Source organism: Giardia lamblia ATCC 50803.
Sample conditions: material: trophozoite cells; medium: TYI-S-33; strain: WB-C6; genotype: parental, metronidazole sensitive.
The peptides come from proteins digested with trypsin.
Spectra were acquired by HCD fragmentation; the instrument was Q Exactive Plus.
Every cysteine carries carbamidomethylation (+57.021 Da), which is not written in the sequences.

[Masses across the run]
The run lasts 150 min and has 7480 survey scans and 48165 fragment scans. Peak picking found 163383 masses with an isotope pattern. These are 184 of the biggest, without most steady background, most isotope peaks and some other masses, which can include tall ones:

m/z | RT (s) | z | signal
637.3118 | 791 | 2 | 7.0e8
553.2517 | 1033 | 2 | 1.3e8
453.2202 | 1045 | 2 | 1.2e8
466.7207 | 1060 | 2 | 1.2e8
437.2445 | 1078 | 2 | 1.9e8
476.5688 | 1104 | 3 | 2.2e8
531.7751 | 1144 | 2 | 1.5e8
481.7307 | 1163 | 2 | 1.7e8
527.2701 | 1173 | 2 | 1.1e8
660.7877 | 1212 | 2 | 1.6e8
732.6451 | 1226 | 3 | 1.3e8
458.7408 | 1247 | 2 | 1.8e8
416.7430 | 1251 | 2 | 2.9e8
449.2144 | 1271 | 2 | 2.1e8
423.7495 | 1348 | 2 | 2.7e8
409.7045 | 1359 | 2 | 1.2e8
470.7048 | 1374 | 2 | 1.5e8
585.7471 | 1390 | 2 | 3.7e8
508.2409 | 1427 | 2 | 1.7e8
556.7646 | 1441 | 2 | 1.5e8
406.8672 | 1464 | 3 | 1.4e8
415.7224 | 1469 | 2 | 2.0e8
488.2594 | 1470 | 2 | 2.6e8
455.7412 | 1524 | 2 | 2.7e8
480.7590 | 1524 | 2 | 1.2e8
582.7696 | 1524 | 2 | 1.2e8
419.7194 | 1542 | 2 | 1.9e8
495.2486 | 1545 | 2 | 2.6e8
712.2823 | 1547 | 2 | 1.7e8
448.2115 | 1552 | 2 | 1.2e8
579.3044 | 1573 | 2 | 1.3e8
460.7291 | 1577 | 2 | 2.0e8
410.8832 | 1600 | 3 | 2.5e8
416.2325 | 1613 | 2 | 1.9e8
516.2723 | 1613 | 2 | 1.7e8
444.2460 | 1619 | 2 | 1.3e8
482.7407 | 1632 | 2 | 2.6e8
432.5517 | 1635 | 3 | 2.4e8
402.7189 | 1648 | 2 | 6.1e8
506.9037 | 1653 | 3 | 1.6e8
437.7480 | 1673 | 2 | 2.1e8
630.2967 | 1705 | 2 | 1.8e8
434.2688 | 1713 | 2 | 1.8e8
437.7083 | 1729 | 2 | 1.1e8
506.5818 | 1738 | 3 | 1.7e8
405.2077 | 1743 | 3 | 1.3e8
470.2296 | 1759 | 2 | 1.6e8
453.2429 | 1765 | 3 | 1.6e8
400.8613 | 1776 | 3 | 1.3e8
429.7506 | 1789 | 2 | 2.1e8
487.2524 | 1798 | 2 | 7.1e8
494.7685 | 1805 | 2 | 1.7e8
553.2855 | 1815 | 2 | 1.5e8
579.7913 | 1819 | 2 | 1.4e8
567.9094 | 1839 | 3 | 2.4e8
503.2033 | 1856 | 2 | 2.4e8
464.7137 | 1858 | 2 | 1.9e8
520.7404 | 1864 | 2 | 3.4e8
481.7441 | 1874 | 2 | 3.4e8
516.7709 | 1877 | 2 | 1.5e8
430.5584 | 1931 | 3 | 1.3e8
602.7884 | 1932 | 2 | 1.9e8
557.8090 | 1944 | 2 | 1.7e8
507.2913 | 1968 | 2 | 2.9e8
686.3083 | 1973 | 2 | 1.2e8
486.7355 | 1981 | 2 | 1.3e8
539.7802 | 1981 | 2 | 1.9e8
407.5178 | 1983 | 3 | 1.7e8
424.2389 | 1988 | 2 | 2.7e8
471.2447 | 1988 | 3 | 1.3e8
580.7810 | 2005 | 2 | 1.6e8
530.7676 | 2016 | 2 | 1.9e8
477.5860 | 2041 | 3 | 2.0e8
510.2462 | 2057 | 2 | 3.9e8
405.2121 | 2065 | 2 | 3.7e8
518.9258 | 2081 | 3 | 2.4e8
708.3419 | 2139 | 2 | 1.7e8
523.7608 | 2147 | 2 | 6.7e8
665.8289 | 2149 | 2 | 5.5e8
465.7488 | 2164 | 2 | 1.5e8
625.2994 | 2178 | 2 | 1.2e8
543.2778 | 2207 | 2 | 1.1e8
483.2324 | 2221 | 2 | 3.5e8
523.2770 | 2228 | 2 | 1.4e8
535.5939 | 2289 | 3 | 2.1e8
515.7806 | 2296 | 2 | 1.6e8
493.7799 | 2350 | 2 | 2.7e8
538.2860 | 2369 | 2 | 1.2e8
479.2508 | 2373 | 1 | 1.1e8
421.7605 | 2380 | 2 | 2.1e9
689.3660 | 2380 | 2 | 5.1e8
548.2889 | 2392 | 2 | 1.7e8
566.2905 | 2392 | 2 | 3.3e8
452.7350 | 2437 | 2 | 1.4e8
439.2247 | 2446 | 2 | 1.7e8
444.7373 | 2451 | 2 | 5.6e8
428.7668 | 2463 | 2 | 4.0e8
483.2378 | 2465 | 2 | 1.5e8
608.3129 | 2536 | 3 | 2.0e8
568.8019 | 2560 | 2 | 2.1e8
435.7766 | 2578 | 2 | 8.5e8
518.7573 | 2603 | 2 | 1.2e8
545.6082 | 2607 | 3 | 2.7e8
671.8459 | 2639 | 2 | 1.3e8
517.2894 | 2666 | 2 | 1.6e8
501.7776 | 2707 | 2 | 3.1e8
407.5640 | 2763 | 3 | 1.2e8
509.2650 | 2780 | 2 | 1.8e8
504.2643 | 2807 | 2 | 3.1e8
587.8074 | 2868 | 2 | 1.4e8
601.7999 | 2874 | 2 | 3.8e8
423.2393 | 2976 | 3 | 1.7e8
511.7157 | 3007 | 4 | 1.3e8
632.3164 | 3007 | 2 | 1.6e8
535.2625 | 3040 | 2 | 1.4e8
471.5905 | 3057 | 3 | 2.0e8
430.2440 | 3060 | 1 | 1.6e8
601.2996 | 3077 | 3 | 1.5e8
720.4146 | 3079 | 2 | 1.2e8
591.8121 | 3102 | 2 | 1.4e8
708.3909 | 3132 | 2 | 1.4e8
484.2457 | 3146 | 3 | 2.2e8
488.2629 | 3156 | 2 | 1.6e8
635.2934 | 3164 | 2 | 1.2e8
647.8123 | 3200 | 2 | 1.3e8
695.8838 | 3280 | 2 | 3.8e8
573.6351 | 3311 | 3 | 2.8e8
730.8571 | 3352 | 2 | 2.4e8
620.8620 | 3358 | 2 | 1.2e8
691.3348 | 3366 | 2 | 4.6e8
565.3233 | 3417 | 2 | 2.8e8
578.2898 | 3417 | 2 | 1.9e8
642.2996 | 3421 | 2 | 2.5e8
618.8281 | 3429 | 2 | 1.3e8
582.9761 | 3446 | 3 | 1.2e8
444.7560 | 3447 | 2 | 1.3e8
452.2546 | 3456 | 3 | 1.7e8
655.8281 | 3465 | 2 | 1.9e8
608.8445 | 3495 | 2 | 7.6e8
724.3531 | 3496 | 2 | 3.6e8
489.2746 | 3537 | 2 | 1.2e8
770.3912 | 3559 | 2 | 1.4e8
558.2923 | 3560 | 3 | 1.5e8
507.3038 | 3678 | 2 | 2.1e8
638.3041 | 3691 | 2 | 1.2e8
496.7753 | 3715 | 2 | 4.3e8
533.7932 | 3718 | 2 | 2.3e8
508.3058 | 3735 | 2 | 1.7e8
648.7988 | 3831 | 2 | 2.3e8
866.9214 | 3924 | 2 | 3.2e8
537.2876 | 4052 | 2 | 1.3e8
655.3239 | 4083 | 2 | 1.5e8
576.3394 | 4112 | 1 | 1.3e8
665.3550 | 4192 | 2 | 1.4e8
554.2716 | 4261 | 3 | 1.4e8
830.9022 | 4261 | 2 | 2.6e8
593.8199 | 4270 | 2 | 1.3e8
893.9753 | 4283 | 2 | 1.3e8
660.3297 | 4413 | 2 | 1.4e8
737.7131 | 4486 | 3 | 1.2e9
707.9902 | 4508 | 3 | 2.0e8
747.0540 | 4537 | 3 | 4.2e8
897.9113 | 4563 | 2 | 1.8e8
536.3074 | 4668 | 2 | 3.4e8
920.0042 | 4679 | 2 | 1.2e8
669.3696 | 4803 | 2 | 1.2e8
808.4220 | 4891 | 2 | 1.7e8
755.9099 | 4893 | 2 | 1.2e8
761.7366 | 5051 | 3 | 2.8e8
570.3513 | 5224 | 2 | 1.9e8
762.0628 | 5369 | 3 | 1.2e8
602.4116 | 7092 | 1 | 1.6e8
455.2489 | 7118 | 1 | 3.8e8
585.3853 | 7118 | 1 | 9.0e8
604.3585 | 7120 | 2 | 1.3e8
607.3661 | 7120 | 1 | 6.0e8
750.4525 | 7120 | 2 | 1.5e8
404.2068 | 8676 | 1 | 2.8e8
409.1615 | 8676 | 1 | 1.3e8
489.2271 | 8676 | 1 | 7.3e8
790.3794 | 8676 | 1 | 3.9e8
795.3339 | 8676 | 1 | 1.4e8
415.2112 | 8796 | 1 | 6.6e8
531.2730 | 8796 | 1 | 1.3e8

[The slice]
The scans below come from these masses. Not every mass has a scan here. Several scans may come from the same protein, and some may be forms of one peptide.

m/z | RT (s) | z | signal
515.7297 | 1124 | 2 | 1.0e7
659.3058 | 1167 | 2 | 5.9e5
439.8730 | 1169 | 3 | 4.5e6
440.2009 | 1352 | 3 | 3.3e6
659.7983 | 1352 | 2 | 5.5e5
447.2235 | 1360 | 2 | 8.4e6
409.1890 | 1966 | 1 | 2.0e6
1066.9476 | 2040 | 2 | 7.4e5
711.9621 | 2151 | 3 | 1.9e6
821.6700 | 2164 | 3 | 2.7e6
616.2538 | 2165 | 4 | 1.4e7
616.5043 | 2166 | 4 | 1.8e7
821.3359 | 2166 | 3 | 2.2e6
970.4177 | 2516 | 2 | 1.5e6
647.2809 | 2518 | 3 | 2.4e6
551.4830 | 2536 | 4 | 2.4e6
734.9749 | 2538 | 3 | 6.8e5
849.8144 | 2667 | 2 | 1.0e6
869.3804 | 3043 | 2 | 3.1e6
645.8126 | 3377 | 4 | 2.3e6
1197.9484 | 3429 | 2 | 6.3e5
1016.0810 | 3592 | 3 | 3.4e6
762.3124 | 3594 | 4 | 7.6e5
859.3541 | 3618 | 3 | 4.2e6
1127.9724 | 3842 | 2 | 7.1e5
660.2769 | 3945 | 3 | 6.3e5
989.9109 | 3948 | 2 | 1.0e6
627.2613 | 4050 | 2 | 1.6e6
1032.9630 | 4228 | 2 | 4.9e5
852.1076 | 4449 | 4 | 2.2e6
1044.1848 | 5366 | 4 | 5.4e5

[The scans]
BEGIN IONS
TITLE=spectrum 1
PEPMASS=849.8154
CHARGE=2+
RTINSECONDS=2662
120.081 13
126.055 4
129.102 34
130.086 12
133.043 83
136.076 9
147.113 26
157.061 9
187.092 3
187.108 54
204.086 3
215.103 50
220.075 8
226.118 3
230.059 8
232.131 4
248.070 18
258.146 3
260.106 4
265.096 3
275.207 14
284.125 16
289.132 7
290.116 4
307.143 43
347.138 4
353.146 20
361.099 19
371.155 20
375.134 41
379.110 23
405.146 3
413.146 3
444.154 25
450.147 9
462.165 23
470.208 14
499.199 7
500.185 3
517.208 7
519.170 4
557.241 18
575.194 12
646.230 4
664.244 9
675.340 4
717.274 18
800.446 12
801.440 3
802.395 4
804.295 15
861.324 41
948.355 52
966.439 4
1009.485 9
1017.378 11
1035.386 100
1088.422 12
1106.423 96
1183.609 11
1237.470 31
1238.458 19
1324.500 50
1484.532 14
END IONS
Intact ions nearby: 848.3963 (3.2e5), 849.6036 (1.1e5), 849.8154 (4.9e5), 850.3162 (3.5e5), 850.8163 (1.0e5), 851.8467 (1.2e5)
Possible sequences:
* DVCSMASSGSCSYCK, 0.99
Protein: High cysteine membrane protein Group 1 (GL50803_0015317, A8BRY1)
Peak labels: y1 +K = 147.11, y2 +C = 307.14, y3 +Y = 470.21, y4 +S = 557.24, y5 +C = 717.27, y6 +S = 804.30, y7 +G = 861.32, y8 +S = 948.36, y9 +S = 1035.39, y10 +A = 1106.42, y11 +M = 1237.47, y12 +S = 1324.50, y13 +C = 1484.53, b2 +DV = 215.10, b3 +C = 375.13, b4 +S = 462.17, b6 +MA = 664.24, y1-H2O = 129.10, y1-NH3 = 130.09, y2-H2O = 289.13, y2-NH3 = 290.12, y9-H2O = 1017.38, y10-H2O = 1088.42, b4-H2O = 444.15, b5-H2O = 575.19, b6-H2O = 646.23, a2 = 187.11, a3 = 347.14, internal CS-CO = 220.08, internal CS-H2O = 230.06, internal CS = 248.07, internal VC = 260.11, internal CSM-H2O = 361.10, internal CSM = 379.11, internal CSMA = 450.15, immonium C(cam) = 133.04, immonium Y = 136.08

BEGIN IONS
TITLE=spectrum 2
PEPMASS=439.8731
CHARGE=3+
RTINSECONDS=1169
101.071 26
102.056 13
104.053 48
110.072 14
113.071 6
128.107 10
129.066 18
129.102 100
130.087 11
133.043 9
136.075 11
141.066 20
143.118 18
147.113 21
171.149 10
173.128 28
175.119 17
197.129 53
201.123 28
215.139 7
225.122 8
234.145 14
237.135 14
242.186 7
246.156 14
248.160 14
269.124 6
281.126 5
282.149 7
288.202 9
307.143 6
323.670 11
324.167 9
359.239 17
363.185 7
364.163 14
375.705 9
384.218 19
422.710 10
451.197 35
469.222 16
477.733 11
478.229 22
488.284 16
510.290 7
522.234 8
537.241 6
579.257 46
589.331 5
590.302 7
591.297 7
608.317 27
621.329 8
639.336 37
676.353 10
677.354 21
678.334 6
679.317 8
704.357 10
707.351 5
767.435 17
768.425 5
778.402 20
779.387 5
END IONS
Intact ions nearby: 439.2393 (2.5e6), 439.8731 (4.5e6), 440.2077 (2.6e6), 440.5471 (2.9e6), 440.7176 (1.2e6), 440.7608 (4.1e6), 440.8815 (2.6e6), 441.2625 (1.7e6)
Possible sequences:
* VHSLNGMGASGCK, 0.99
Protein: High cysteine membrane protein Group 1 (GL50803_0015317, A8BRY1)
Peak labels: y1 +K = 147.11, y2 +C = 307.14, y3 +G = 364.16, y4 +S = 451.20, y5 +A = 522.23, y6 +G = 579.26, b2 +VH = 237.14, b3 +S = 324.17, b6 +LNG = 608.32, b10++ = 477.73, y1-H2O = 129.10, y1-NH3 = 130.09, y6-H2O++ = 281.13, b6-H2O = 590.30, immonium M = 104.05, immonium H = 110.07, immonium C(cam) = 133.04

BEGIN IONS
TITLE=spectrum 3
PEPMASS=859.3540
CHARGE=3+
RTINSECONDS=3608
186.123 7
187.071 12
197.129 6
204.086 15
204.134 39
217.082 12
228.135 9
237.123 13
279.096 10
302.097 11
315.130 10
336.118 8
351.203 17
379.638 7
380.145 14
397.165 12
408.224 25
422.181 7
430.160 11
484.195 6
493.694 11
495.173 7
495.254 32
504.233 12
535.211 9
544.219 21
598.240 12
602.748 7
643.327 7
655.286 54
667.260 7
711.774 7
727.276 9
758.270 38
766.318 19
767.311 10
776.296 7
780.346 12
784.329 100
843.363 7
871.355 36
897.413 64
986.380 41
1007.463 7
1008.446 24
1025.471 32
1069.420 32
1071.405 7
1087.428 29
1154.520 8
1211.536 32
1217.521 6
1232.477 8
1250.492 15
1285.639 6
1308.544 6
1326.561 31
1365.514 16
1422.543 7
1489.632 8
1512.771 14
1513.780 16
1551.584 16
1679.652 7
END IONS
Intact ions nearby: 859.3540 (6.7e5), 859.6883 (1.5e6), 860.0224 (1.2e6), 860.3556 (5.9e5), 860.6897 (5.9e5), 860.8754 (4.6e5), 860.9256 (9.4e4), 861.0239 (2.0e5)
Possible sequences:
* CVHSNCIDTYDGEQIECSGFGK, 0.99
Protein: High cysteine membrane protein Group 1 (GL50803_0015317, A8BRY1)
Peak labels: y2 +GK = 204.13, y3 +F = 351.20, y4 +G = 408.22, y5 +S = 495.25, y6 +C = 655.29, y7 +E = 784.33, y8 +I = 897.41, y9 +Q = 1025.47, y10 +E = 1154.52, y11 +G = 1211.54, y12 +D = 1326.56, y13 +Y = 1489.63, b3 +CVH = 397.17, b4 +S = 484.20, b5 +N = 598.24, b6 +C = 758.27, b6++ = 379.64, b7 +I = 871.36, b8 +D = 986.38, b8++ = 493.69, b9 +T = 1087.43, b9++ = 544.22, b10 +Y = 1250.49, b11 +D = 1365.51, b12 +G = 1422.54, b12++ = 711.77, b13 +E = 1551.58, b13++ = 776.30, b14 +Q = 1679.65, y2-H2O = 186.12, y7-H2O = 766.32, y9-H2O = 1007.46, y9-NH3 = 1008.45, y9-H2O++ = 504.23, y12-H2O = 1308.54, b9-H2O = 1069.42, b9-H2O++ = 535.21, b10-H2O = 1232.48, a7 = 843.36, internal GE = 187.07, internal DT = 217.08, internal YD = 279.10, internal DGE = 302.10, internal GEQ = 315.13, internal YDG = 336.12, internal DTY = 380.15, internal DGEQ = 430.16, internal DTYD = 495.17

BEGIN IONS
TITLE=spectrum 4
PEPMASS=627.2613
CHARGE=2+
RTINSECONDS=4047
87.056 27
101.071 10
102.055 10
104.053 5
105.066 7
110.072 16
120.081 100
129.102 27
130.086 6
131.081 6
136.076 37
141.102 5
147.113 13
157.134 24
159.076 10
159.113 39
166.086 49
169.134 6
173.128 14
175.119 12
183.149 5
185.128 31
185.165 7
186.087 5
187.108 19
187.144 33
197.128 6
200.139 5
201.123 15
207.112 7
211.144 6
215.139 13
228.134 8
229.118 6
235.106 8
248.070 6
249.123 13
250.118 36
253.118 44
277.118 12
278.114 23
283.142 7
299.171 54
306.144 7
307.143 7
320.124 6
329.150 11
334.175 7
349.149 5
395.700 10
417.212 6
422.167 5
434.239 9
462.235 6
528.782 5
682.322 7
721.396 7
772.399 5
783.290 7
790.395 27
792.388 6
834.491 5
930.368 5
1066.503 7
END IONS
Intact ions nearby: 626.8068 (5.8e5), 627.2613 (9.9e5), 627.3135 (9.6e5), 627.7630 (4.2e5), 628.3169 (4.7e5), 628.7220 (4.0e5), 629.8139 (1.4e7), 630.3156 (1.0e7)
Possible sequences:
* SCKDEYFASF, 0.99
Protein: High cysteine membrane protein Group 1 (GL50803_0015317, A8BRY1)
Peak labels: y1 +F = 166.09, y2 +S = 253.12, b2 +SC = 248.07, b6 = 783.29, b7 +F = 930.37, y2-H2O = 235.11, y3-H2O = 306.14, immonium E = 102.06, immonium F = 120.08, immonium Y = 136.08

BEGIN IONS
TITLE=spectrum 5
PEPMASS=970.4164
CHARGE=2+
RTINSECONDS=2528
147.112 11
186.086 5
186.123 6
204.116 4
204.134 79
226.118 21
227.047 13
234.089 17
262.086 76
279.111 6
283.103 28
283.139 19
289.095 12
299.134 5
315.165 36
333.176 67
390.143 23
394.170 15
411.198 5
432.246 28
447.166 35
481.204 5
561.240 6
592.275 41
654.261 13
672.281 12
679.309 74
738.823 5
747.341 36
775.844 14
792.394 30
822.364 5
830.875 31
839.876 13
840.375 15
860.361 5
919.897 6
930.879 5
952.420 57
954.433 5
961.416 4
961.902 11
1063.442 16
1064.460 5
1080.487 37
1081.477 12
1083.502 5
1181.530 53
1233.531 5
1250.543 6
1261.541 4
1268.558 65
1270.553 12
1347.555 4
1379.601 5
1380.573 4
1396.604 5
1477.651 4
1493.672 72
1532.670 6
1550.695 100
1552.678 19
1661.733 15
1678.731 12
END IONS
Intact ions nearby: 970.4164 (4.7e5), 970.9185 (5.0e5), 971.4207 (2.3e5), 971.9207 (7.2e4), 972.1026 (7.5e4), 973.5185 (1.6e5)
Possible sequences:
* TCQGPQSTQCLSCVEGK, 0.99
Protein: High cysteine membrane protein Group 1 (GL50803_0015317, A8BRY1)
Peak labels: y1 +K = 147.11, y2 +G = 204.13, y3 +E = 333.18, y4 +V = 432.25, y5 +C = 592.28, y6 +S = 679.31, y7 +L = 792.39, y8 +C = 952.42, y9 +Q = 1080.49, y10 +T = 1181.53, y11 +S = 1268.56, y12 +Q = 1396.60, y13 +P = 1493.67, y13++ = 747.34, y14 +G = 1550.70, y14++ = 775.84, y15 +Q = 1678.73, y15++ = 839.88, y16++ +C = 919.90, b2 +TC = 262.09, b3 +Q = 390.14, b4 +G = 447.17, b6 +PQ = 672.28, b8 +ST = 860.36, b11 +QCL = 1261.54, y2-H2O = 186.12, y3-H2O = 315.17, y9-NH3 = 1063.44, y11-H2O = 1250.54, y12-NH3 = 1379.60, y13-NH3++ = 738.82, y14-H2O = 1532.67, y15-NH3 = 1661.73, y15-H2O++ = 830.88, b6-H2O = 654.26, a2 = 234.09, a11 = 1233.53, precursor-H2O++ = 961.42, precursor-NH3++ = 961.90, internal QG = 186.09, internal PQ = 226.12, internal QGP = 283.14, internal CQ = 289.10, internal QGPQ = 411.20, y15++ iso1 = 840.38

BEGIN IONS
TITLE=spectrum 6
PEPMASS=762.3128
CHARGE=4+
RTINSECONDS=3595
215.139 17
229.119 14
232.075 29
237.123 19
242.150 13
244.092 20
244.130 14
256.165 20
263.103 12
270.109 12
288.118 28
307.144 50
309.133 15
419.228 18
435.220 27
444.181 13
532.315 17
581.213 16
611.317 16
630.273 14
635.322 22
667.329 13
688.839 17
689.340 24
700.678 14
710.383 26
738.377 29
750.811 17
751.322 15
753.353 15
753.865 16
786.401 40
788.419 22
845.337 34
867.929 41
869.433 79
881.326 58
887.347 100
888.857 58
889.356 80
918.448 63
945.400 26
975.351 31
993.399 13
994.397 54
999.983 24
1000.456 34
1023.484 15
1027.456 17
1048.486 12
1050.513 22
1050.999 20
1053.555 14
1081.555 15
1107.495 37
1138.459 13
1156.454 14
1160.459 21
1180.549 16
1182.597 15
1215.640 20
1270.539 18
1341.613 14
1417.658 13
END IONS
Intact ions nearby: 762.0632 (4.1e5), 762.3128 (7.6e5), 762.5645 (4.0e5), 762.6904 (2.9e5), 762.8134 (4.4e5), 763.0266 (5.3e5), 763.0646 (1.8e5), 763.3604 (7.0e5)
Possible sequences:
* ACSLCQDGTYLSGDQTQCLPCHADCK at M+1, 0.90
Protein: High cysteine membrane protein Group 1 (GL50803_0015317, A8BRY1)
Peak labels: y2 +CK = 307.14, y5 +HAD = 630.27, y7 +PC = 887.35, y7++ = 444.18, y9 +CL = 1160.46, y14++ = 845.34, y15++ +S = 888.86, y16++ +L = 945.40, b2 +AC = 232.08, b10 = 1156.45, y12-NH3++ = 750.81, b9-H2O = 975.35, internal PCHAD = 581.21, y15++ iso1 = 889.36

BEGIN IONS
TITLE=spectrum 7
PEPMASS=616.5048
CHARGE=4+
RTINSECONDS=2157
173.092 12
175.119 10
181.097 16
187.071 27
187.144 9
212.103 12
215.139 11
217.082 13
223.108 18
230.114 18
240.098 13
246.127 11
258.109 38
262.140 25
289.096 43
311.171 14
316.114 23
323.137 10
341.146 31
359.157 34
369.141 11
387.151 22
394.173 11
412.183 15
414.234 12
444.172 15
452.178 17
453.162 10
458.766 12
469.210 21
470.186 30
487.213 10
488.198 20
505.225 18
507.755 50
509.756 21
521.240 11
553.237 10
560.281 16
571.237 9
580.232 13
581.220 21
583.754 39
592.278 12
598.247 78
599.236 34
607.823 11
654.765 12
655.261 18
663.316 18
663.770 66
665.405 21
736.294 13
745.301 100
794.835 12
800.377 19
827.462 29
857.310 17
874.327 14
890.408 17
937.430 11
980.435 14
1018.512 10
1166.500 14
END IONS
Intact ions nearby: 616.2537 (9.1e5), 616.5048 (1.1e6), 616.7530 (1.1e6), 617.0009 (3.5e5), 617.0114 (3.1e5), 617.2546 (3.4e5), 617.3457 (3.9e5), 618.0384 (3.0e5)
Possible sequences:
* AGCIDENNVYCGGDHHAACVDK at M+1, 0.99
Protein: High cysteine membrane protein Group 1 (GL50803_0015317, A8BRY1)
Peak labels: y2 +DK = 262.14, y4 +CV = 521.24, y5 +A = 592.28, y6 +A = 663.32, y7 +H = 800.38, y8 +H = 937.43, y11 +GGD = 1166.50, y11++ = 583.75, y12++ +C = 663.77, y13++ +Y = 745.30, y14++ +V = 794.84, b3 +AGC = 289.10, y12-H2O++ = 654.77, y12-NH3++ = 655.26, y13-H2O++ = 736.29, b8-NH3 = 857.31

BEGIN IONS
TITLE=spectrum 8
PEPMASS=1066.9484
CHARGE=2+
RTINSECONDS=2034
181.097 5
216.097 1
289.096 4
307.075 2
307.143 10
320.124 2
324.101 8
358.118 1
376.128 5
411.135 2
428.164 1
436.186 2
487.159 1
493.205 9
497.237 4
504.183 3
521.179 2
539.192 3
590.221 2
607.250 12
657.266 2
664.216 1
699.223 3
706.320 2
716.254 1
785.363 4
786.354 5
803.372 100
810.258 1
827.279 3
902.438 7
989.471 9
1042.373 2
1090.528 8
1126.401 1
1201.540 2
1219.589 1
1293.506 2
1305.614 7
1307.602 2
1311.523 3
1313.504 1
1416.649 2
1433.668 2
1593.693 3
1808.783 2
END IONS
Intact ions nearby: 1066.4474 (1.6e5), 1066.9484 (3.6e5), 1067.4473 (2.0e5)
Possible sequences:
* YCSQCQSQTSVPVNGECK at M+1, 0.99
Protein: High cysteine membrane protein Group 1 (GL50803_0015317, A8BRY1)
Peak labels: y2 +CK = 307.14, y3 +E = 436.19, y4 +G = 493.21, y5 +N = 607.25, y6 +V = 706.32, y7 +P = 803.37, y8 +V = 902.44, y9 +S = 989.47, y10 +T = 1090.53, y12 +SQ = 1305.61, y13 +Q = 1433.67, y14 +C = 1593.69, y16 +SQ = 1808.78, b2 +YC = 324.10, b3 +S = 411.14, b4 +Q = 539.19, b5 +C = 699.22, b6 +Q = 827.28, b8 +SQ = 1042.37, y5-NH3 = 590.22, y7-H2O = 785.36, y11-NH3 = 1201.54, y13-NH3 = 1416.65, b4-H2O = 521.18, b6-NH3 = 810.26, b9-NH3 = 1126.40, internal SQ = 216.10, internal QC = 289.10, internal CSQ-H2O = 358.12, internal CSQ = 376.13, internal PVNGE = 497.24, internal SQCQ = 504.18, internal PVNGEC = 657.27

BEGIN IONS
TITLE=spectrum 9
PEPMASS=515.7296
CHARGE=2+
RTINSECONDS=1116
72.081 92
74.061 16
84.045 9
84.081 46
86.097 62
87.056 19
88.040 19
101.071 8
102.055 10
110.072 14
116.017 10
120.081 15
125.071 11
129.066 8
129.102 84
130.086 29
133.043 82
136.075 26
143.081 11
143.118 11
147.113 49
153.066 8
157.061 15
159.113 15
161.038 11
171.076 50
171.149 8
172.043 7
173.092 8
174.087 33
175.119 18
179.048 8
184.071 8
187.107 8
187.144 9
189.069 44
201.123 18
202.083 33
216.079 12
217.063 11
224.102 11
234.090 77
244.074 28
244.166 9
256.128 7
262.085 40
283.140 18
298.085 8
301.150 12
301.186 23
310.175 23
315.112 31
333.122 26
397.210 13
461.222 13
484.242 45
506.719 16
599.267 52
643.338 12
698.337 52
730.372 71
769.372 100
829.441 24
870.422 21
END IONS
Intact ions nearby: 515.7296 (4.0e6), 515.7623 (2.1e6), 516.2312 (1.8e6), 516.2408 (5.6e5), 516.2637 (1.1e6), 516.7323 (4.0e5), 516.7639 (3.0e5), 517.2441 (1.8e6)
Possible sequences:
* CTAVDSSYK, 0.99
Protein: High cysteine membrane protein Group 1 (GL50803_0015317, A8BRY1)
Peak labels: y1 +K = 147.11, y2 +Y = 310.18, y3 +S = 397.21, y4 +S = 484.24, y5 +D = 599.27, y6 +V = 698.34, y7 +A = 769.37, y8 +T = 870.42, b2 +CT = 262.09, b3 +A = 333.12, y1-H2O = 129.10, y1-NH3 = 130.09, b2-H2O = 244.07, b3-H2O = 315.11, a1 = 133.04, a2 = 234.09, precursor-H2O++ = 506.72, internal TA = 173.09, immonium V = 72.08, immonium T = 74.06, immonium K-NH3 = 84.08, immonium D = 88.04, immonium Y = 136.08
Apparently also in the isolation window: NSVSENVGPK, 2+, precursor 515.76. Ions: b2 = 202.08, y2 = 244.17, b3 = 301.15, y3 = 301.19, y6 = 643.34, y7 = 730.37, y8 = 829.44

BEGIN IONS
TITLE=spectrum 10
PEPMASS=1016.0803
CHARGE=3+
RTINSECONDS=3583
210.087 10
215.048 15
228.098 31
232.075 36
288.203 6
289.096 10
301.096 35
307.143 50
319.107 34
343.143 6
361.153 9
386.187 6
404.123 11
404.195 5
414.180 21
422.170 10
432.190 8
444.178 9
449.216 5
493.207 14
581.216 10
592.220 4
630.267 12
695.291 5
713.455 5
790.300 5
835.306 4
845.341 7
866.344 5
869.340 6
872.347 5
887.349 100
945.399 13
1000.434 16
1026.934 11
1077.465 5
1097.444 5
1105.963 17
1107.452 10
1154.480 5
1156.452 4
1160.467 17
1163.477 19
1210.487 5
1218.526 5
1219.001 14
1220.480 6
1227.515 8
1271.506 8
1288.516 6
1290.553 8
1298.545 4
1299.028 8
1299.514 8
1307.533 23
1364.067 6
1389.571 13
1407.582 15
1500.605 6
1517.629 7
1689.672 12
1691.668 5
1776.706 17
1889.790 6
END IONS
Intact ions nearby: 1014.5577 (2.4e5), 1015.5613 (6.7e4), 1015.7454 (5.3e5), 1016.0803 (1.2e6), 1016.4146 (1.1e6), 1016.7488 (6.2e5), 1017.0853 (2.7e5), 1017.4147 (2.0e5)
Possible sequences:
* ACSLCQDGTYLSGDQTQCLPCHADCK at M+1, 0.99
Protein: High cysteine membrane protein Group 1 (GL50803_0015317, A8BRY1)
Peak labels: y2 +CK = 307.14, y3 +D = 422.17, y4 +A = 493.21, y5 +H = 630.27, y6 +C = 790.30, y7 +P = 887.35, y7++ = 444.18, y8 +L = 1000.43, y9 +C = 1160.47, y10 +Q = 1288.52, y11 +T = 1389.57, y11++ = 695.29, y12 +Q = 1517.63, y14 +GD = 1689.67, y14++ = 845.34, y15 +S = 1776.71, y16 +L = 1889.79, y16++ = 945.40, y17++ +Y = 1026.93, y18++ +T = 1077.47, y19++ +G = 1105.96, y20++ +D = 1163.48, y21++ +Q = 1227.52, y22++ +C = 1307.53, y23++ +L = 1364.07, y24++ +S = 1407.58, b2 +AC = 232.08, b3 +S = 319.11, b4 +L = 432.19, b5 +C = 592.22, b7 +QD = 835.31, y7-H2O = 869.34, y10-NH3 = 1271.51, y12-NH3 = 1500.61, y19-NH3++ = 1097.44, y20-H2O++ = 1154.48, y21-NH3++ = 1219.00, b3-H2O = 301.10, b4-H2O = 414.18, a4 = 404.20, internal CQ = 289.10, internal CSL-H2O = 343.14, internal CSL = 361.15, internal CQD = 404.12, internal PCHAD = 581.22

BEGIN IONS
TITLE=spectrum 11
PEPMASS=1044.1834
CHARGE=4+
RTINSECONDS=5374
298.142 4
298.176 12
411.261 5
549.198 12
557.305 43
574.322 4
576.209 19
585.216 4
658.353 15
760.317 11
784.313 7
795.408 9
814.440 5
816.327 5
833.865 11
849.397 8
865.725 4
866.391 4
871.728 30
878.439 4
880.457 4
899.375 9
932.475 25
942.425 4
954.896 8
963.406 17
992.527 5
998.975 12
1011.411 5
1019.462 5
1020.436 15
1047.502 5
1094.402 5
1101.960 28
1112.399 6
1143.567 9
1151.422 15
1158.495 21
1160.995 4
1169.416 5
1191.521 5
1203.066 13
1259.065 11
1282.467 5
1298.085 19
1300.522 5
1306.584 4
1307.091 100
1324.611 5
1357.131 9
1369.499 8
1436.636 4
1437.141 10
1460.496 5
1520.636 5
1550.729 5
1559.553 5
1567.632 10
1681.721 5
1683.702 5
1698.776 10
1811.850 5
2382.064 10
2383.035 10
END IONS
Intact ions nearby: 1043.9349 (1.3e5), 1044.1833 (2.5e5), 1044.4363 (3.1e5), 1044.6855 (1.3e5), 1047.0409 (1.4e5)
Possible sequences:
* TTCADSTCGGTGMCVPSLLYNQMVCECADHHTPLDGR at M+2, 0.99
Protein: High cysteine membrane protein Group 1 (GL50803_0015317, A8BRY1)
Peak labels: y5 = 557.31, y6 +T = 658.35, y7 +H = 795.41, y8 +H = 932.48, y9 +D = 1047.50, y13 = 1567.63, y13++ = 784.31, y14++ +V = 833.87, y15++ +M = 899.38, y16++ +Q = 963.41, y17++ +N = 1020.44, y18++ +Y = 1101.96, y19++ +L = 1158.50, y22++ +PSL = 1307.09, y22+++ = 871.73, y24++ +CV = 1436.64, b5 = 549.20, b11 = 1112.40, b12 +G = 1169.42, b14 +MC = 1460.50, b15 +V = 1559.55, y16-NH3++ = 954.90, y17-H2O++ = 1011.41, y22-H2O++ = 1298.09, b11-H2O = 1094.40, b12-H2O = 1151.42, b13-H2O = 1282.47, internal PSL = 298.18, internal PSLL = 411.26, internal PSLLY = 574.32, y24++ iso1 = 1437.14

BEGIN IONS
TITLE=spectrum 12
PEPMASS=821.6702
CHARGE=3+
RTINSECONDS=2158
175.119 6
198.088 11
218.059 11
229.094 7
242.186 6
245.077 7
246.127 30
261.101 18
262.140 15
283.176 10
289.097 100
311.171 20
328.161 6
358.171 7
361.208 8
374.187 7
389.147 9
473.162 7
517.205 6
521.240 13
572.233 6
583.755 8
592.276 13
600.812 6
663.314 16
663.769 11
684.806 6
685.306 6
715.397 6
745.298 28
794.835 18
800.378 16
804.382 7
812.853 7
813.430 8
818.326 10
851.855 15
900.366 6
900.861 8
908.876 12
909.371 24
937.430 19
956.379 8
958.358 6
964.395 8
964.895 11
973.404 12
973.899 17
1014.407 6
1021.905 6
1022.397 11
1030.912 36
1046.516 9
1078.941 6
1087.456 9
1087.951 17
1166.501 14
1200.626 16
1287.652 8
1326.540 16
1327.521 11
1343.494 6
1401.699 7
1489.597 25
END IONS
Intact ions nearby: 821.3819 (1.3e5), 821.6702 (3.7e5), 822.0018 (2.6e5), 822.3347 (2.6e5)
Possible sequences:
* AGCIDENNVYCGGDHHAACVDK at M+1, 0.99
Protein: High cysteine membrane protein Group 1 (GL50803_0015317, A8BRY1)
Peak labels: y2 +DK = 262.14, y3 +V = 361.21, y4 +C = 521.24, y5 +A = 592.28, y6 +A = 663.31, y7 +H = 800.38, y8 +H = 937.43, y11 +GGD = 1166.50, y11++ = 583.76, y12 +C = 1326.54, y12++ = 663.77, y13 +Y = 1489.60, y13++ = 745.30, y14++ +V = 794.84, y15++ +N = 851.86, y16++ +N = 908.88, y18++ +DE = 1030.91, y19++ +I = 1087.46, b3 +AGC = 289.10, b5 +ID = 517.21, b9 = 973.40, y16-NH3++ = 900.37, y17-H2O++ = 964.40, y17-NH3++ = 964.90, y18-H2O++ = 1021.91, y18-NH3++ = 1022.40, y19-NH3++ = 1078.94, b9-NH3 = 956.38, a3 = 261.10, internal GC = 218.06, internal NN = 229.09, internal DE = 245.08, internal NNV = 328.16, internal CID = 389.15, internal DENN = 473.16, y16-NH3++ iso1 = 900.86, y16++ iso1 = 909.37, y19++ iso1 = 1087.95

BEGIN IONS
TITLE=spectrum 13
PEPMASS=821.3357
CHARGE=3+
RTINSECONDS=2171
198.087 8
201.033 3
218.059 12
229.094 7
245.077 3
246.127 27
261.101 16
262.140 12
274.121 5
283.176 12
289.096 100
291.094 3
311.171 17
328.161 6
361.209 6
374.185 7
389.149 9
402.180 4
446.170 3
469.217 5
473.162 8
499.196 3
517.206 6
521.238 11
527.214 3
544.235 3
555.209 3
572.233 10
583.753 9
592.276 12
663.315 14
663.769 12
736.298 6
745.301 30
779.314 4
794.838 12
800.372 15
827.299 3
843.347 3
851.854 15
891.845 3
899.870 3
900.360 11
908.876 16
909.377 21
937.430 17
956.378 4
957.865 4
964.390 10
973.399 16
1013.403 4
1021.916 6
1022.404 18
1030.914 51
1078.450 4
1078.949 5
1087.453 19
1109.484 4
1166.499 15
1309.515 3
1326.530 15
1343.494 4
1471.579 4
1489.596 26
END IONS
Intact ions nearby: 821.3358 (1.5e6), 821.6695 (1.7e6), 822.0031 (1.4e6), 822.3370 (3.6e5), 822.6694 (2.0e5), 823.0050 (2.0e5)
Possible sequences:
* AGCIDENNVYCGGDHHAACVDK, 0.99
Protein: High cysteine membrane protein Group 1 (GL50803_0015317, A8BRY1)
Peak labels: y2 +DK = 262.14, y3 +V = 361.21, y4 +C = 521.24, y5 +A = 592.28, y6 +A = 663.32, y7 +H = 800.37, y8 +H = 937.43, y8++ = 469.22, y10 +GD = 1109.48, y11 +G = 1166.50, y11++ = 583.75, y12 +C = 1326.53, y12++ = 663.77, y13 +Y = 1489.60, y13++ = 745.30, y14++ +V = 794.84, y15++ +N = 851.85, y16++ +N = 908.88, y18++ +DE = 1030.91, y19++ +I = 1087.45, b3 +AGC = 289.10, b4 +I = 402.18, b5 +D = 517.21, b9 = 973.40, y12-NH3 = 1309.52, y13-H2O = 1471.58, y13-H2O++ = 736.30, y15-NH3++ = 843.35, y16-H2O++ = 899.87, y17-H2O++ = 964.39, y18-H2O++ = 1021.92, y18-NH3++ = 1022.40, y19-H2O++ = 1078.45, y19-NH3++ = 1078.95, b5-H2O = 499.20, b9-NH3 = 956.38, a3 = 261.10, a4 = 374.19, internal GC = 218.06, internal NN = 229.09, internal DE = 245.08, internal CI-CO = 246.13, internal CI = 274.12, internal NNV = 328.16, internal CID = 389.15, internal GCID = 446.17, internal DENN = 473.16, y16++ iso1 = 909.38

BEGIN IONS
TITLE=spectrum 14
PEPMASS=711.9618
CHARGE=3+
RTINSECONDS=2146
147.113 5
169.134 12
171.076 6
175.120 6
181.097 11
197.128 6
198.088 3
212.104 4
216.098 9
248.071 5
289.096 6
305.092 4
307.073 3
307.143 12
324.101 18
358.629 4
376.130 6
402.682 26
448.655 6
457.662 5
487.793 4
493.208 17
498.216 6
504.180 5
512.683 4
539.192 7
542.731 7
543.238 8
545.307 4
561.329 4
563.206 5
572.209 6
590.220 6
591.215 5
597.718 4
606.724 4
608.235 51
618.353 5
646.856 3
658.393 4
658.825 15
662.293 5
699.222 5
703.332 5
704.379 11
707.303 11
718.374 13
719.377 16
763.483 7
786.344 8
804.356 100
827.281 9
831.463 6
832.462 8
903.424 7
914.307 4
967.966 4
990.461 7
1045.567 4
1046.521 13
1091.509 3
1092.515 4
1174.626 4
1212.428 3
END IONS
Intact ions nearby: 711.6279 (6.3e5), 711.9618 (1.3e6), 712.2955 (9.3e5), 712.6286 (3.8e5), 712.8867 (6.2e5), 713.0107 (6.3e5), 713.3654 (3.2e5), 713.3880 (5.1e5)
Possible sequences:
* YCSQCQSQTSVPVN[+0.9840]GECK at M+1, 0.90
Protein: High cysteine membrane protein Group 1 (GL50803_0015317, A8BRY1)
Peak labels: y1 +K = 147.11, y2 +C = 307.14, y4 +GE = 493.21, y5 +N[+0.9840] = 608.24, y6 +V = 707.30, y7 +P = 804.36, y7++ = 402.68, y8 +V = 903.42, y9 +S = 990.46, y10 +T = 1091.51, b2 +YC = 324.10, b4 +SQ = 539.19, b5 +C = 699.22, b6 +Q = 827.28, b7 +S = 914.31, y5-H2O = 590.22, y7-H2O = 786.34, internal VP-CO = 169.13, internal VP = 197.13, internal SQ-H2O = 198.09, internal SQ = 216.10, internal CS = 248.07, internal QC = 289.10, internal CSQ = 376.13, internal PVN[+0.9840]GE = 498.22, y10 iso1 = 1092.52

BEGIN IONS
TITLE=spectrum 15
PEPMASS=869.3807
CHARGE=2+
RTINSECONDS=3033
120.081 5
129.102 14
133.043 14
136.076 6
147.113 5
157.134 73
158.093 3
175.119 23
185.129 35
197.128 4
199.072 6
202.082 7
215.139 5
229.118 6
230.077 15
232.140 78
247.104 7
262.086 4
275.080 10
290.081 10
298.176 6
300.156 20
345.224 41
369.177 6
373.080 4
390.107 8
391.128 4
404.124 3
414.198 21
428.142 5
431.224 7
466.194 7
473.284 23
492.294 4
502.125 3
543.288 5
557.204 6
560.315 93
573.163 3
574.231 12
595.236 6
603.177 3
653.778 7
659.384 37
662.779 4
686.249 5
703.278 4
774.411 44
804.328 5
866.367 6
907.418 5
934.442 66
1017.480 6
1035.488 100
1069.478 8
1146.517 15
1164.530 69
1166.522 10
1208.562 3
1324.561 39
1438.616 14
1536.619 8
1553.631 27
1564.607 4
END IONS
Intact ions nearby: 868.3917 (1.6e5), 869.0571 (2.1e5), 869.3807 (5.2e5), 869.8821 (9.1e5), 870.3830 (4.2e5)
Possible sequences:
* AIDNCETCDVSQLGR, 0.99
Protein: High cysteine membrane protein Group 1 (GL50803_0015317, A8BRY1)
Peak labels: y1 +R = 175.12, y2 +G = 232.14, y3 +L = 345.22, y4 +Q = 473.28, y5 +S = 560.32, y6 +V = 659.38, y7 +D = 774.41, y8 +C = 934.44, y9 +T = 1035.49, y10 +E = 1164.53, y11 +C = 1324.56, y11++ = 662.78, y12 +N = 1438.62, y13 +D = 1553.63, b2 +AI = 185.13, b3 +D = 300.16, b4 +N = 414.20, b5 +C = 574.23, b6 +E = 703.28, y1-NH3 = 158.09, y5-NH3 = 543.29, y9-H2O = 1017.48, y10-H2O = 1146.52, y11-H2O++ = 653.78, y13-NH3 = 1536.62, b5-NH3 = 557.20, b6-NH3 = 686.25, a2 = 157.13, internal DN-CO = 202.08, internal ID = 229.12, internal DN = 230.08, internal TC = 262.09, internal NC = 275.08, internal CE = 290.08, internal DNC = 390.11, internal CET = 391.13, internal NCE = 404.12, immonium C(cam) = 133.04

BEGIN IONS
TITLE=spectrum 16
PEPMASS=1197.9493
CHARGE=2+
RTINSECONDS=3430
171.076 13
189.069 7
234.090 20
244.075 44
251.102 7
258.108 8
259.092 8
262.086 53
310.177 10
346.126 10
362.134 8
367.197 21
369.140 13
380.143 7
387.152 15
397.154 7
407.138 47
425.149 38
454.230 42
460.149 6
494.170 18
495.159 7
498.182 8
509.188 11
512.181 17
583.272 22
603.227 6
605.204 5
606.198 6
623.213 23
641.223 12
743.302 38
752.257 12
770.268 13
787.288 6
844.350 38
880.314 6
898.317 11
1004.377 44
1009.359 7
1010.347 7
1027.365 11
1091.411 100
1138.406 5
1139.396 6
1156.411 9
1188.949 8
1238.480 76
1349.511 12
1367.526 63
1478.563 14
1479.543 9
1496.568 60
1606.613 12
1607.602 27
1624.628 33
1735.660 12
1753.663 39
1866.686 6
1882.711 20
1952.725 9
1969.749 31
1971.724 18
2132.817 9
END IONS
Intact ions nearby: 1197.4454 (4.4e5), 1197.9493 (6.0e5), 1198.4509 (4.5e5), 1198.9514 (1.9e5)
Possible sequences:
* CTYSEEQEEFSCTCESGYK at M+1, 0.99
Protein: High cysteine membrane protein Group 1 (GL50803_0015317, A8BRY1)
Peak labels: y2 +YK = 310.18, y3 +G = 367.20, y4 +S = 454.23, y5 +E = 583.27, y6 +C = 743.30, y7 +T = 844.35, y8 +C = 1004.38, y9 +S = 1091.41, y10 +F = 1238.48, y11 +E = 1367.53, y12 +E = 1496.57, y13 +Q = 1624.63, y14 +E = 1753.66, y15 +E = 1882.71, y16 +S = 1969.75, y17 +Y = 2132.82, b2 +CT = 262.09, b3 +Y = 425.15, b4 +S = 512.18, b5 +E = 641.22, b6 +E = 770.27, b7 +Q = 898.32, b8 +E = 1027.37, b9 +E = 1156.41, y11-H2O = 1349.51, y12-H2O = 1478.56, y12-NH3 = 1479.54, y13-H2O = 1606.61, y13-NH3 = 1607.60, y14-H2O = 1735.66, y16-NH3 = 1952.73, b2-H2O = 244.08, b3-H2O = 407.14, b4-H2O = 494.17, b5-H2O = 623.21, b6-H2O = 752.26, b7-H2O = 880.31, b8-H2O = 1009.36, b8-NH3 = 1010.35, b9-H2O = 1138.41, a2 = 234.09, a3 = 397.15, internal YS = 251.10, internal EQ = 258.11, internal EE = 259.09, internal SEE = 346.13, internal YSE-H2O = 362.13, internal EEQ-H2O = 369.14, internal YSE = 380.14, internal EEQ = 387.15, internal YSEE = 509.19

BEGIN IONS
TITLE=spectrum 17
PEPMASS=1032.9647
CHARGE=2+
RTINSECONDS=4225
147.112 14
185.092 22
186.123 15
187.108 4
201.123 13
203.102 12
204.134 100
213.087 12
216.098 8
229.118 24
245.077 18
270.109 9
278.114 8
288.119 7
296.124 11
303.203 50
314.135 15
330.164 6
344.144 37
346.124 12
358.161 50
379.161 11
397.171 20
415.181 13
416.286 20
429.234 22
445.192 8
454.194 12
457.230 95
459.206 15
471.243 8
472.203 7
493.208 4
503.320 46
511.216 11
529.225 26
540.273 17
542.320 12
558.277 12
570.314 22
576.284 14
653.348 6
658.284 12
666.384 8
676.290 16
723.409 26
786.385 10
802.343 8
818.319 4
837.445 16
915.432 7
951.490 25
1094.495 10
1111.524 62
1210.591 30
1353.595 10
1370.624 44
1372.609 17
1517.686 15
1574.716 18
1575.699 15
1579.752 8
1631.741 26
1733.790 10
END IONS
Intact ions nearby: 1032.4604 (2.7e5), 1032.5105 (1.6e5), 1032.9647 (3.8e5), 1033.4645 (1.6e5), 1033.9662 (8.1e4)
Possible sequences:
* ETTTGGFCVCNNGYSLVGK at M+1, 0.99
Protein: High cysteine membrane protein Group 1 (GL50803_0015317, A8BRY1)
Peak labels: y1 +K = 147.11, y2 +G = 204.13, y3 +V = 303.20, y4 +L = 416.29, y5 +S = 503.32, y6 +Y = 666.38, y7 +G = 723.41, y8 +N = 837.45, y9 +N = 951.49, y10 +C = 1111.52, y11 +V = 1210.59, y12 +C = 1370.62, y13 +F = 1517.69, y14 +G = 1574.72, y15 +G = 1631.74, y2-H2O = 186.12, y2-NH3 = 187.11, y10-NH3 = 1094.50, y12-NH3 = 1353.60, b2-H2O = 213.09, b3-H2O = 314.14, b4-H2O = 415.18, b5-H2O = 472.20, b6-H2O = 529.23, b7-H2O = 676.29, a2 = 203.10, internal SL = 201.12, internal TGG = 216.10

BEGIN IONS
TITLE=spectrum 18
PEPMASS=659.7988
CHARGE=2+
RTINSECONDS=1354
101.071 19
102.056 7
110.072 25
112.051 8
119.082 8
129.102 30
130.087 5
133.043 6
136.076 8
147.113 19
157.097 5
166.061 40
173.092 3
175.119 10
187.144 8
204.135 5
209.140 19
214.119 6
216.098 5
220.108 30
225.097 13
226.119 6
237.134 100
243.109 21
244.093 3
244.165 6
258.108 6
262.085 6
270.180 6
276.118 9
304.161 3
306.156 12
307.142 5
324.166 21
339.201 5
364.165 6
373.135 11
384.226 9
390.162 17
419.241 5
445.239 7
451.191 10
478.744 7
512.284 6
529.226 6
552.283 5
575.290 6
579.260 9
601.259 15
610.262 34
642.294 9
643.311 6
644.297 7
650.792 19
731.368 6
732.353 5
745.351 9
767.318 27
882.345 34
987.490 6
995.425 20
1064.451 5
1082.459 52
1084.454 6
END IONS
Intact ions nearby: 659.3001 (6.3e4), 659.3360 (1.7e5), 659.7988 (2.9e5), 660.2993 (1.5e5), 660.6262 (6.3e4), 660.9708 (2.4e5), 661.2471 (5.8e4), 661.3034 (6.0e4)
Relative to scan 2, the neutral mass is about 0.99 Da heavier. The peaks in common include that scan's b2, b3, y1, y2, y3, y4 and y6.
Possible sequences:
* VHSLN[+0.9840]GMGASGCK, 0.99
Protein: High cysteine membrane protein Group 1 (GL50803_0015317, A8BRY1)
Peak labels: y1 +K = 147.11, y2 +C = 307.14, y3 +G = 364.17, y4 +S = 451.19, y6 +GA = 579.26, y8 +GM = 767.32, y9 +N[+0.9840] = 882.35, y10 +L = 995.43, y11 +S = 1082.46, y12++ +H = 610.26, b2 +VH = 237.13, b3 +S = 324.17, b5 +LN[+0.9840] = 552.28, y1-H2O = 129.10, y1-NH3 = 130.09, y11-H2O = 1064.45, y12-H2O++ = 601.26, b3-H2O = 306.16, b4-H2O = 419.24, a2 = 209.14, precursor-H2O++ = 650.79, internal GAS = 216.10, internal HS = 225.10, immonium H = 110.07, immonium C(cam) = 133.04

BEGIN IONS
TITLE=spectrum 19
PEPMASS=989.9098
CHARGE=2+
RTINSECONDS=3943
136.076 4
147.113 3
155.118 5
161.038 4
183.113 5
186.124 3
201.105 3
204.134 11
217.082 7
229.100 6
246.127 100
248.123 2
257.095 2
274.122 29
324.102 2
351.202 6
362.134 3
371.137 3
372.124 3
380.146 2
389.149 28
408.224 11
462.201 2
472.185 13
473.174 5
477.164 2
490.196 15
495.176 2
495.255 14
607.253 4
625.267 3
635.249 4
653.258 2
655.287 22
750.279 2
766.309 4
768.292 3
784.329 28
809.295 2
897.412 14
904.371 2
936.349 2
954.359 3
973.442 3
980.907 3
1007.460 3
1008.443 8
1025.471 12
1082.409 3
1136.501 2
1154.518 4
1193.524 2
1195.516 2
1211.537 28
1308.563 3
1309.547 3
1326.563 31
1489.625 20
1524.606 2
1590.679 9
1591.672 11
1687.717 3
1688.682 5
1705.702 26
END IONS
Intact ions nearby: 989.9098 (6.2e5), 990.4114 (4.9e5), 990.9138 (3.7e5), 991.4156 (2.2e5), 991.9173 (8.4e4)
Against scan 3, the neutral mass is about 597.24 Da lighter. The peaks in common include scan 3's y6, y7, y8, y9, y10, y11, y12 and y13. Moved by the same mass: scan 3's b7 to 274.12 (b2 here), b8 to 389.15 (b3 here), b9 to 490.20 (b4 here), b10 to 653.26 (b5 here), b11 to 768.29 (b6 here).
Possible sequences:
* CIDTYDGEQIECSGFGK, 0.99
Protein: High cysteine membrane protein Group 1 (GL50803_0015317, A8BRY1)
Peak labels: y1 +K = 147.11, y2 +G = 204.13, y3 +F = 351.20, y4 +G = 408.22, y5 +S = 495.26, y6 +C = 655.29, y7 +E = 784.33, y8 +I = 897.41, y9 +Q = 1025.47, y10 +E = 1154.52, y11 +G = 1211.54, y12 +D = 1326.56, y13 +Y = 1489.63, y14 +T = 1590.68, y15 +D = 1705.70, b2 +CI = 274.12, b3 +D = 389.15, b4 +T = 490.20, b5 +Y = 653.26, b6 +D = 768.29, b8 +GE = 954.36, b9 +Q = 1082.41, y2-H2O = 186.12, y9-H2O = 1007.46, y9-NH3 = 1008.44, y10-H2O = 1136.50, y11-H2O = 1193.52, y12-H2O = 1308.56, y12-NH3 = 1309.55, y15-NH3 = 1688.68, b3-H2O = 371.14, b4-H2O = 472.19, b5-H2O = 635.25, b6-H2O = 750.28, b8-H2O = 936.35, a2 = 246.13, a4 = 462.20, a5 = 625.27, precursor-H2O++ = 980.91, internal DT = 217.08, internal DTY-H2O = 362.13, internal DTY = 380.15, immonium Y = 136.08, y14 iso1 = 1591.67

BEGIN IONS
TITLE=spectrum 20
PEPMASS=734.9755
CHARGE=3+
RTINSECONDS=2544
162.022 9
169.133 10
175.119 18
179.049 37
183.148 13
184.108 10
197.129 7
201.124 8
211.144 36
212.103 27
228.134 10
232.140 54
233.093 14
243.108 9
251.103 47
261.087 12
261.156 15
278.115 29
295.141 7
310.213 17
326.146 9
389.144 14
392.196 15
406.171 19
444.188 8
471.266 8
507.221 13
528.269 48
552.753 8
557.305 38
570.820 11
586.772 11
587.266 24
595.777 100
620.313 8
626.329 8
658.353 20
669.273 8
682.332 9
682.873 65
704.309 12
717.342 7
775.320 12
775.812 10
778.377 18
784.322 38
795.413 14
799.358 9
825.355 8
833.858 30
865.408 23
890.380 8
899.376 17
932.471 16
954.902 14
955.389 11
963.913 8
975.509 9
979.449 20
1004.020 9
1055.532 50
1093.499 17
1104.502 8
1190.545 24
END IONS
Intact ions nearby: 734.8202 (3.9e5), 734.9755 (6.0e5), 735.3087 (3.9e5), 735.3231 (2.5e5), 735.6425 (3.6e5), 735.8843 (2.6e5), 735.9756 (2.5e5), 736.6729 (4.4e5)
Possible sequences:
* YNQMVCECADHHTPLDGR, 0.99
Protein: High cysteine membrane protein Group 1 (GL50803_0015317, A8BRY1)
Peak labels: y1 +R = 175.12, y2 +G = 232.14, y5 +PLD = 557.31, y6 +T = 658.35, y7 +H = 795.41, y8 +H = 932.47, y12++ = 704.31, y13++ +C = 784.32, y14++ +V = 833.86, y15++ +M = 899.38, b2 +YN = 278.12, b3 +Q = 406.17, y13-H2O++ = 775.32, y13-NH3++ = 775.81, y15-H2O++ = 890.38, y16-NH3++ = 954.90, b2-NH3 = 261.09, b3-NH3 = 389.14

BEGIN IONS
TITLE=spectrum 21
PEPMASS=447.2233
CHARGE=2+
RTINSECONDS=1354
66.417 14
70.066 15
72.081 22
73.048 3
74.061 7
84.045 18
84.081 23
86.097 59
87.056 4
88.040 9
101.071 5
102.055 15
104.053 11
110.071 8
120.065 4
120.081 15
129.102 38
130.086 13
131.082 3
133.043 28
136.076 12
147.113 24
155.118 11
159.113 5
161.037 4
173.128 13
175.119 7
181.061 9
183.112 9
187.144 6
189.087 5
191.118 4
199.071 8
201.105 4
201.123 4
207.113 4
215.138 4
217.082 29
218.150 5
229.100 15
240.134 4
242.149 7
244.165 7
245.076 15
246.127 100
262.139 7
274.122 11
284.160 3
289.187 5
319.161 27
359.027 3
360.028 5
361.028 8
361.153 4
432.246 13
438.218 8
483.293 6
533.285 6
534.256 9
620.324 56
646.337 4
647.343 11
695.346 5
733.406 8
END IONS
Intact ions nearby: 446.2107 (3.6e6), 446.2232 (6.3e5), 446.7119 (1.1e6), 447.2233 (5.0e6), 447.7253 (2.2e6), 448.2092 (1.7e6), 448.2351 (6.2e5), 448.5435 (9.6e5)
Possible sequences:
* CLSTIGDK, 0.99
Protein: High cysteine membrane protein Group 1 (GL50803_0015317, A8BRY1)
Peak labels: y1 +K = 147.11, y2 +D = 262.14, y3 +G = 319.16, y4 +I = 432.25, y5 +T = 533.29, y6 +S = 620.32, y7 +L = 733.41, b2 +CL = 274.12, b3 +S = 361.15, y1-H2O = 129.10, y1-NH3 = 130.09, a1 = 133.04, a2 = 246.13, precursor-H2O++ = 438.22, internal LS-CO = 173.13, internal LS-H2O = 183.11, internal TI-CO = 187.14, internal ST = 189.09, internal LS = 201.12, internal TI = 215.14, immonium T = 74.06, immonium K-NH3 = 84.08, immonium L/I = 86.10, immonium D = 88.04

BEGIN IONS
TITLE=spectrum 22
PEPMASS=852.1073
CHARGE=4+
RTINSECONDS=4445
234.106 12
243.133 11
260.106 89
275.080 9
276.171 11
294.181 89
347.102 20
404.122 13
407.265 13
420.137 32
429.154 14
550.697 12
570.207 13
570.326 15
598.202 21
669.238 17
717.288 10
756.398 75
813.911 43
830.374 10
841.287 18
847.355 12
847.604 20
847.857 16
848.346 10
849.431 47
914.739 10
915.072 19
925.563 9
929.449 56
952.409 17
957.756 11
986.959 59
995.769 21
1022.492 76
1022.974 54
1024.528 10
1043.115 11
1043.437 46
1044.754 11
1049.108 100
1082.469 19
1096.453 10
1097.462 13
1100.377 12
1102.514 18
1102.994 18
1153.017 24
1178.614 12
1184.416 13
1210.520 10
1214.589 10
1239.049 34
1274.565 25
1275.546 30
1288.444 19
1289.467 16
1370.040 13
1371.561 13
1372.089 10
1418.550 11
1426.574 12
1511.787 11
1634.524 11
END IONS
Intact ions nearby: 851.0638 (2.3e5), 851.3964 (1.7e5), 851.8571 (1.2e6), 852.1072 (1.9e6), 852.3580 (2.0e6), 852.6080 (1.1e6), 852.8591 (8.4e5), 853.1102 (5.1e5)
Possible sequences:
* CVCNEGHAGDTCADCADGYIRPPEEYIFK at M+1, 0.99
Protein: High cysteine membrane protein Group 1 (GL50803_0015317, A8BRY1)
Peak labels: y2 +FK = 294.18, y3 +I = 407.27, y4 +Y = 570.33, y9 = 1178.61, y12 +GYI = 1511.79, y12++ = 756.40, y13++ +D = 813.91, y14++ +A = 849.43, y15++ +C = 929.45, y16++ +D = 986.96, y19++ +TCA = 1153.02, y20++ +D = 1210.52, y21++ +G = 1239.05, y22++ +A = 1274.57, y24+++ +GH = 914.74, y25+++ +E = 957.76, y26+++ +N = 995.77, y27+++ +C = 1049.11, b2 +CV = 260.11, b3 +C = 420.14, b7++ = 429.15, b10 +AGD = 1100.38, b10++ = 550.70, y2-H2O = 276.17, b11-NH3 = 1184.42, precursor-H2O++++ = 847.36, precursor-NH3++++ = 847.60, internal CN = 275.08, internal CAD = 347.10, internal CNE = 404.12, precursor-NH3++++ iso1 = 847.86, y24+++ iso1 = 915.07

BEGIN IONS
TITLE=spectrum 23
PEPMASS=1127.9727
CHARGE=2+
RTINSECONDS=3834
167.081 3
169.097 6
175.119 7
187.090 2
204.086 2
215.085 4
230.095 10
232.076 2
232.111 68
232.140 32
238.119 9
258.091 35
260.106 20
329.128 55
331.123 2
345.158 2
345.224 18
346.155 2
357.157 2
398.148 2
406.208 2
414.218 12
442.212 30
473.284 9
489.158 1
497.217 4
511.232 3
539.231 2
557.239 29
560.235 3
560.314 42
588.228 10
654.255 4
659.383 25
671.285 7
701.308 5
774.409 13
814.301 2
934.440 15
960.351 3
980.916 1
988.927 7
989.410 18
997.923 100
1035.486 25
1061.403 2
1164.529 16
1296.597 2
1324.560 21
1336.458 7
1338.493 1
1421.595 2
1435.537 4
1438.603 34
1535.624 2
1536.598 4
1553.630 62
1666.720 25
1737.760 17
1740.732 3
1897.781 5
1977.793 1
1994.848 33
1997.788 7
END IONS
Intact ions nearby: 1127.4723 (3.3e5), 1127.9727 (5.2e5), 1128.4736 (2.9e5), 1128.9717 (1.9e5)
Possible sequences:
* CVPCAIDNCETCDVSQLGR at M+1, 0.99
Protein: High cysteine membrane protein Group 1 (GL50803_0015317, A8BRY1)
Peak labels: y1 +R = 175.12, y2 +G = 232.14, y3 +L = 345.22, y4 +Q = 473.28, y5 +S = 560.31, y6 +V = 659.38, y7 +D = 774.41, y8 +C = 934.44, y9 +T = 1035.49, y10 +E = 1164.53, y11 +C = 1324.56, y12 +N = 1438.60, y13 +D = 1553.63, y14 +I = 1666.72, y15 +A = 1737.76, y16 +C = 1897.78, y17 +P = 1994.85, y17++ = 997.92, b2 +CV = 260.11, b3 +P = 357.16, b5 +CA = 588.23, b6 +I = 701.31, y13-H2O = 1535.62, y13-NH3 = 1536.60, y17-NH3 = 1977.79, y17-NH3++ = 989.41, a2 = 232.11, a5 = 560.24, internal PC-CO = 230.10, internal CA = 232.08, internal PC = 258.09, internal PCA = 329.13, internal CAI = 345.16, internal PCAI = 442.21, internal PCAID = 557.24, internal PCAIDN = 671.29

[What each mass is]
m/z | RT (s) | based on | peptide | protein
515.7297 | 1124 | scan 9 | CTAVDSSYK | High cysteine membrane protein Group 1 (A8BRY1)
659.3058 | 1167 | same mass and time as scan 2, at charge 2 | VHSLNGMGASGCK | High cysteine membrane protein Group 1 (A8BRY1)
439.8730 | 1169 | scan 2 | VHSLNGMGASGCK | High cysteine membrane protein Group 1 (A8BRY1)
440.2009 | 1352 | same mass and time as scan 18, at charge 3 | VHSLN[+0.9840]GMGASGCK | High cysteine membrane protein Group 1 (A8BRY1)
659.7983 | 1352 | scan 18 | VHSLN[+0.9840]GMGASGCK | High cysteine membrane protein Group 1 (A8BRY1)
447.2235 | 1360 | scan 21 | CLSTIGDK | High cysteine membrane protein Group 1 (A8BRY1)
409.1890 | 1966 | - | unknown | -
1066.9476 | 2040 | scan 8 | YCSQCQSQTSVPVNGECK at M+1 | High cysteine membrane protein Group 1 (A8BRY1)
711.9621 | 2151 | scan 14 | YCSQCQSQTSVPVN[+0.9840]GECK at M+1 | High cysteine membrane protein Group 1 (A8BRY1)
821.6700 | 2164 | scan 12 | AGCIDENNVYCGGDHHAACVDK at M+1 | High cysteine membrane protein Group 1 (A8BRY1)
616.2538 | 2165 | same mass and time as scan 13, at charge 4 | AGCIDENNVYCGGDHHAACVDK | High cysteine membrane protein Group 1 (A8BRY1)
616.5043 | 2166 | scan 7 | AGCIDENNVYCGGDHHAACVDK at M+1 | High cysteine membrane protein Group 1 (A8BRY1)
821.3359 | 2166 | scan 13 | AGCIDENNVYCGGDHHAACVDK | High cysteine membrane protein Group 1 (A8BRY1)
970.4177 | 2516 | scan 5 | TCQGPQSTQCLSCVEGK | High cysteine membrane protein Group 1 (A8BRY1)
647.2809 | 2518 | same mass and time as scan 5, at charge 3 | TCQGPQSTQCLSCVEGK | High cysteine membrane protein Group 1 (A8BRY1)
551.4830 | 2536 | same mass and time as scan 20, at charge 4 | YNQMVCECADHHTPLDGR | High cysteine membrane protein Group 1 (A8BRY1)
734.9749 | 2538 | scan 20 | YNQMVCECADHHTPLDGR | High cysteine membrane protein Group 1 (A8BRY1)
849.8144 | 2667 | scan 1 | DVCSMASSGSCSYCK | High cysteine membrane protein Group 1 (A8BRY1)
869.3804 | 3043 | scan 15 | AIDNCETCDVSQLGR | High cysteine membrane protein Group 1 (A8BRY1)
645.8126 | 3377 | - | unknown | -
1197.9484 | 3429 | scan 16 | CTYSEEQEEFSCTCESGYK at M+1 | High cysteine membrane protein Group 1 (A8BRY1)
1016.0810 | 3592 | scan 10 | ACSLCQDGTYLSGDQTQCLPCHADCK at M+1 | High cysteine membrane protein Group 1 (A8BRY1)
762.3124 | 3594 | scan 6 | ACSLCQDGTYLSGDQTQCLPCHADCK at M+1 | High cysteine membrane protein Group 1 (A8BRY1)
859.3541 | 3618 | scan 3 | CVHSNCIDTYDGEQIECSGFGK | High cysteine membrane protein Group 1 (A8BRY1)
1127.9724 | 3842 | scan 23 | CVPCAIDNCETCDVSQLGR at M+1 | High cysteine membrane protein Group 1 (A8BRY1)
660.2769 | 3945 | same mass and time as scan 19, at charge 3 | CIDTYDGEQIECSGFGK | High cysteine membrane protein Group 1 (A8BRY1)
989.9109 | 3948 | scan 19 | CIDTYDGEQIECSGFGK | High cysteine membrane protein Group 1 (A8BRY1)
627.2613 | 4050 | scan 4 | SCKDEYFASF | High cysteine membrane protein Group 1 (A8BRY1)
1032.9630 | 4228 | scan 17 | ETTTGGFCVCNNGYSLVGK at M+1 | High cysteine membrane protein Group 1 (A8BRY1)
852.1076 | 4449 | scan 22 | CVCNEGHAGDTCADCADGYIRPPEEYIFK at M+1 | High cysteine membrane protein Group 1 (A8BRY1)
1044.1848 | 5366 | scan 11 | TTCADSTCGGTGMCVPSLLYNQMVCECADHHTPLDGR at M+2 | High cysteine membrane protein Group 1 (A8BRY1)

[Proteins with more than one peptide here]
- Scans 1, 2, 3, 4, 5, 6, 7, 8, 9, 10, 11, 12, 13, 14, 15, 16, 17, 18, 19, 20, 21, 22 and 23: 18 peptides of High cysteine membrane protein Group 1 (GL50803_0015317, A8BRY1). These scans cover residues 875-896, 990-1008, 1055-1085, 1106-1113, 1123-1141, 1185-1213, 1218-1329, 1351-1368, 1409-1423 and 1484-1493 of its 1615 residues.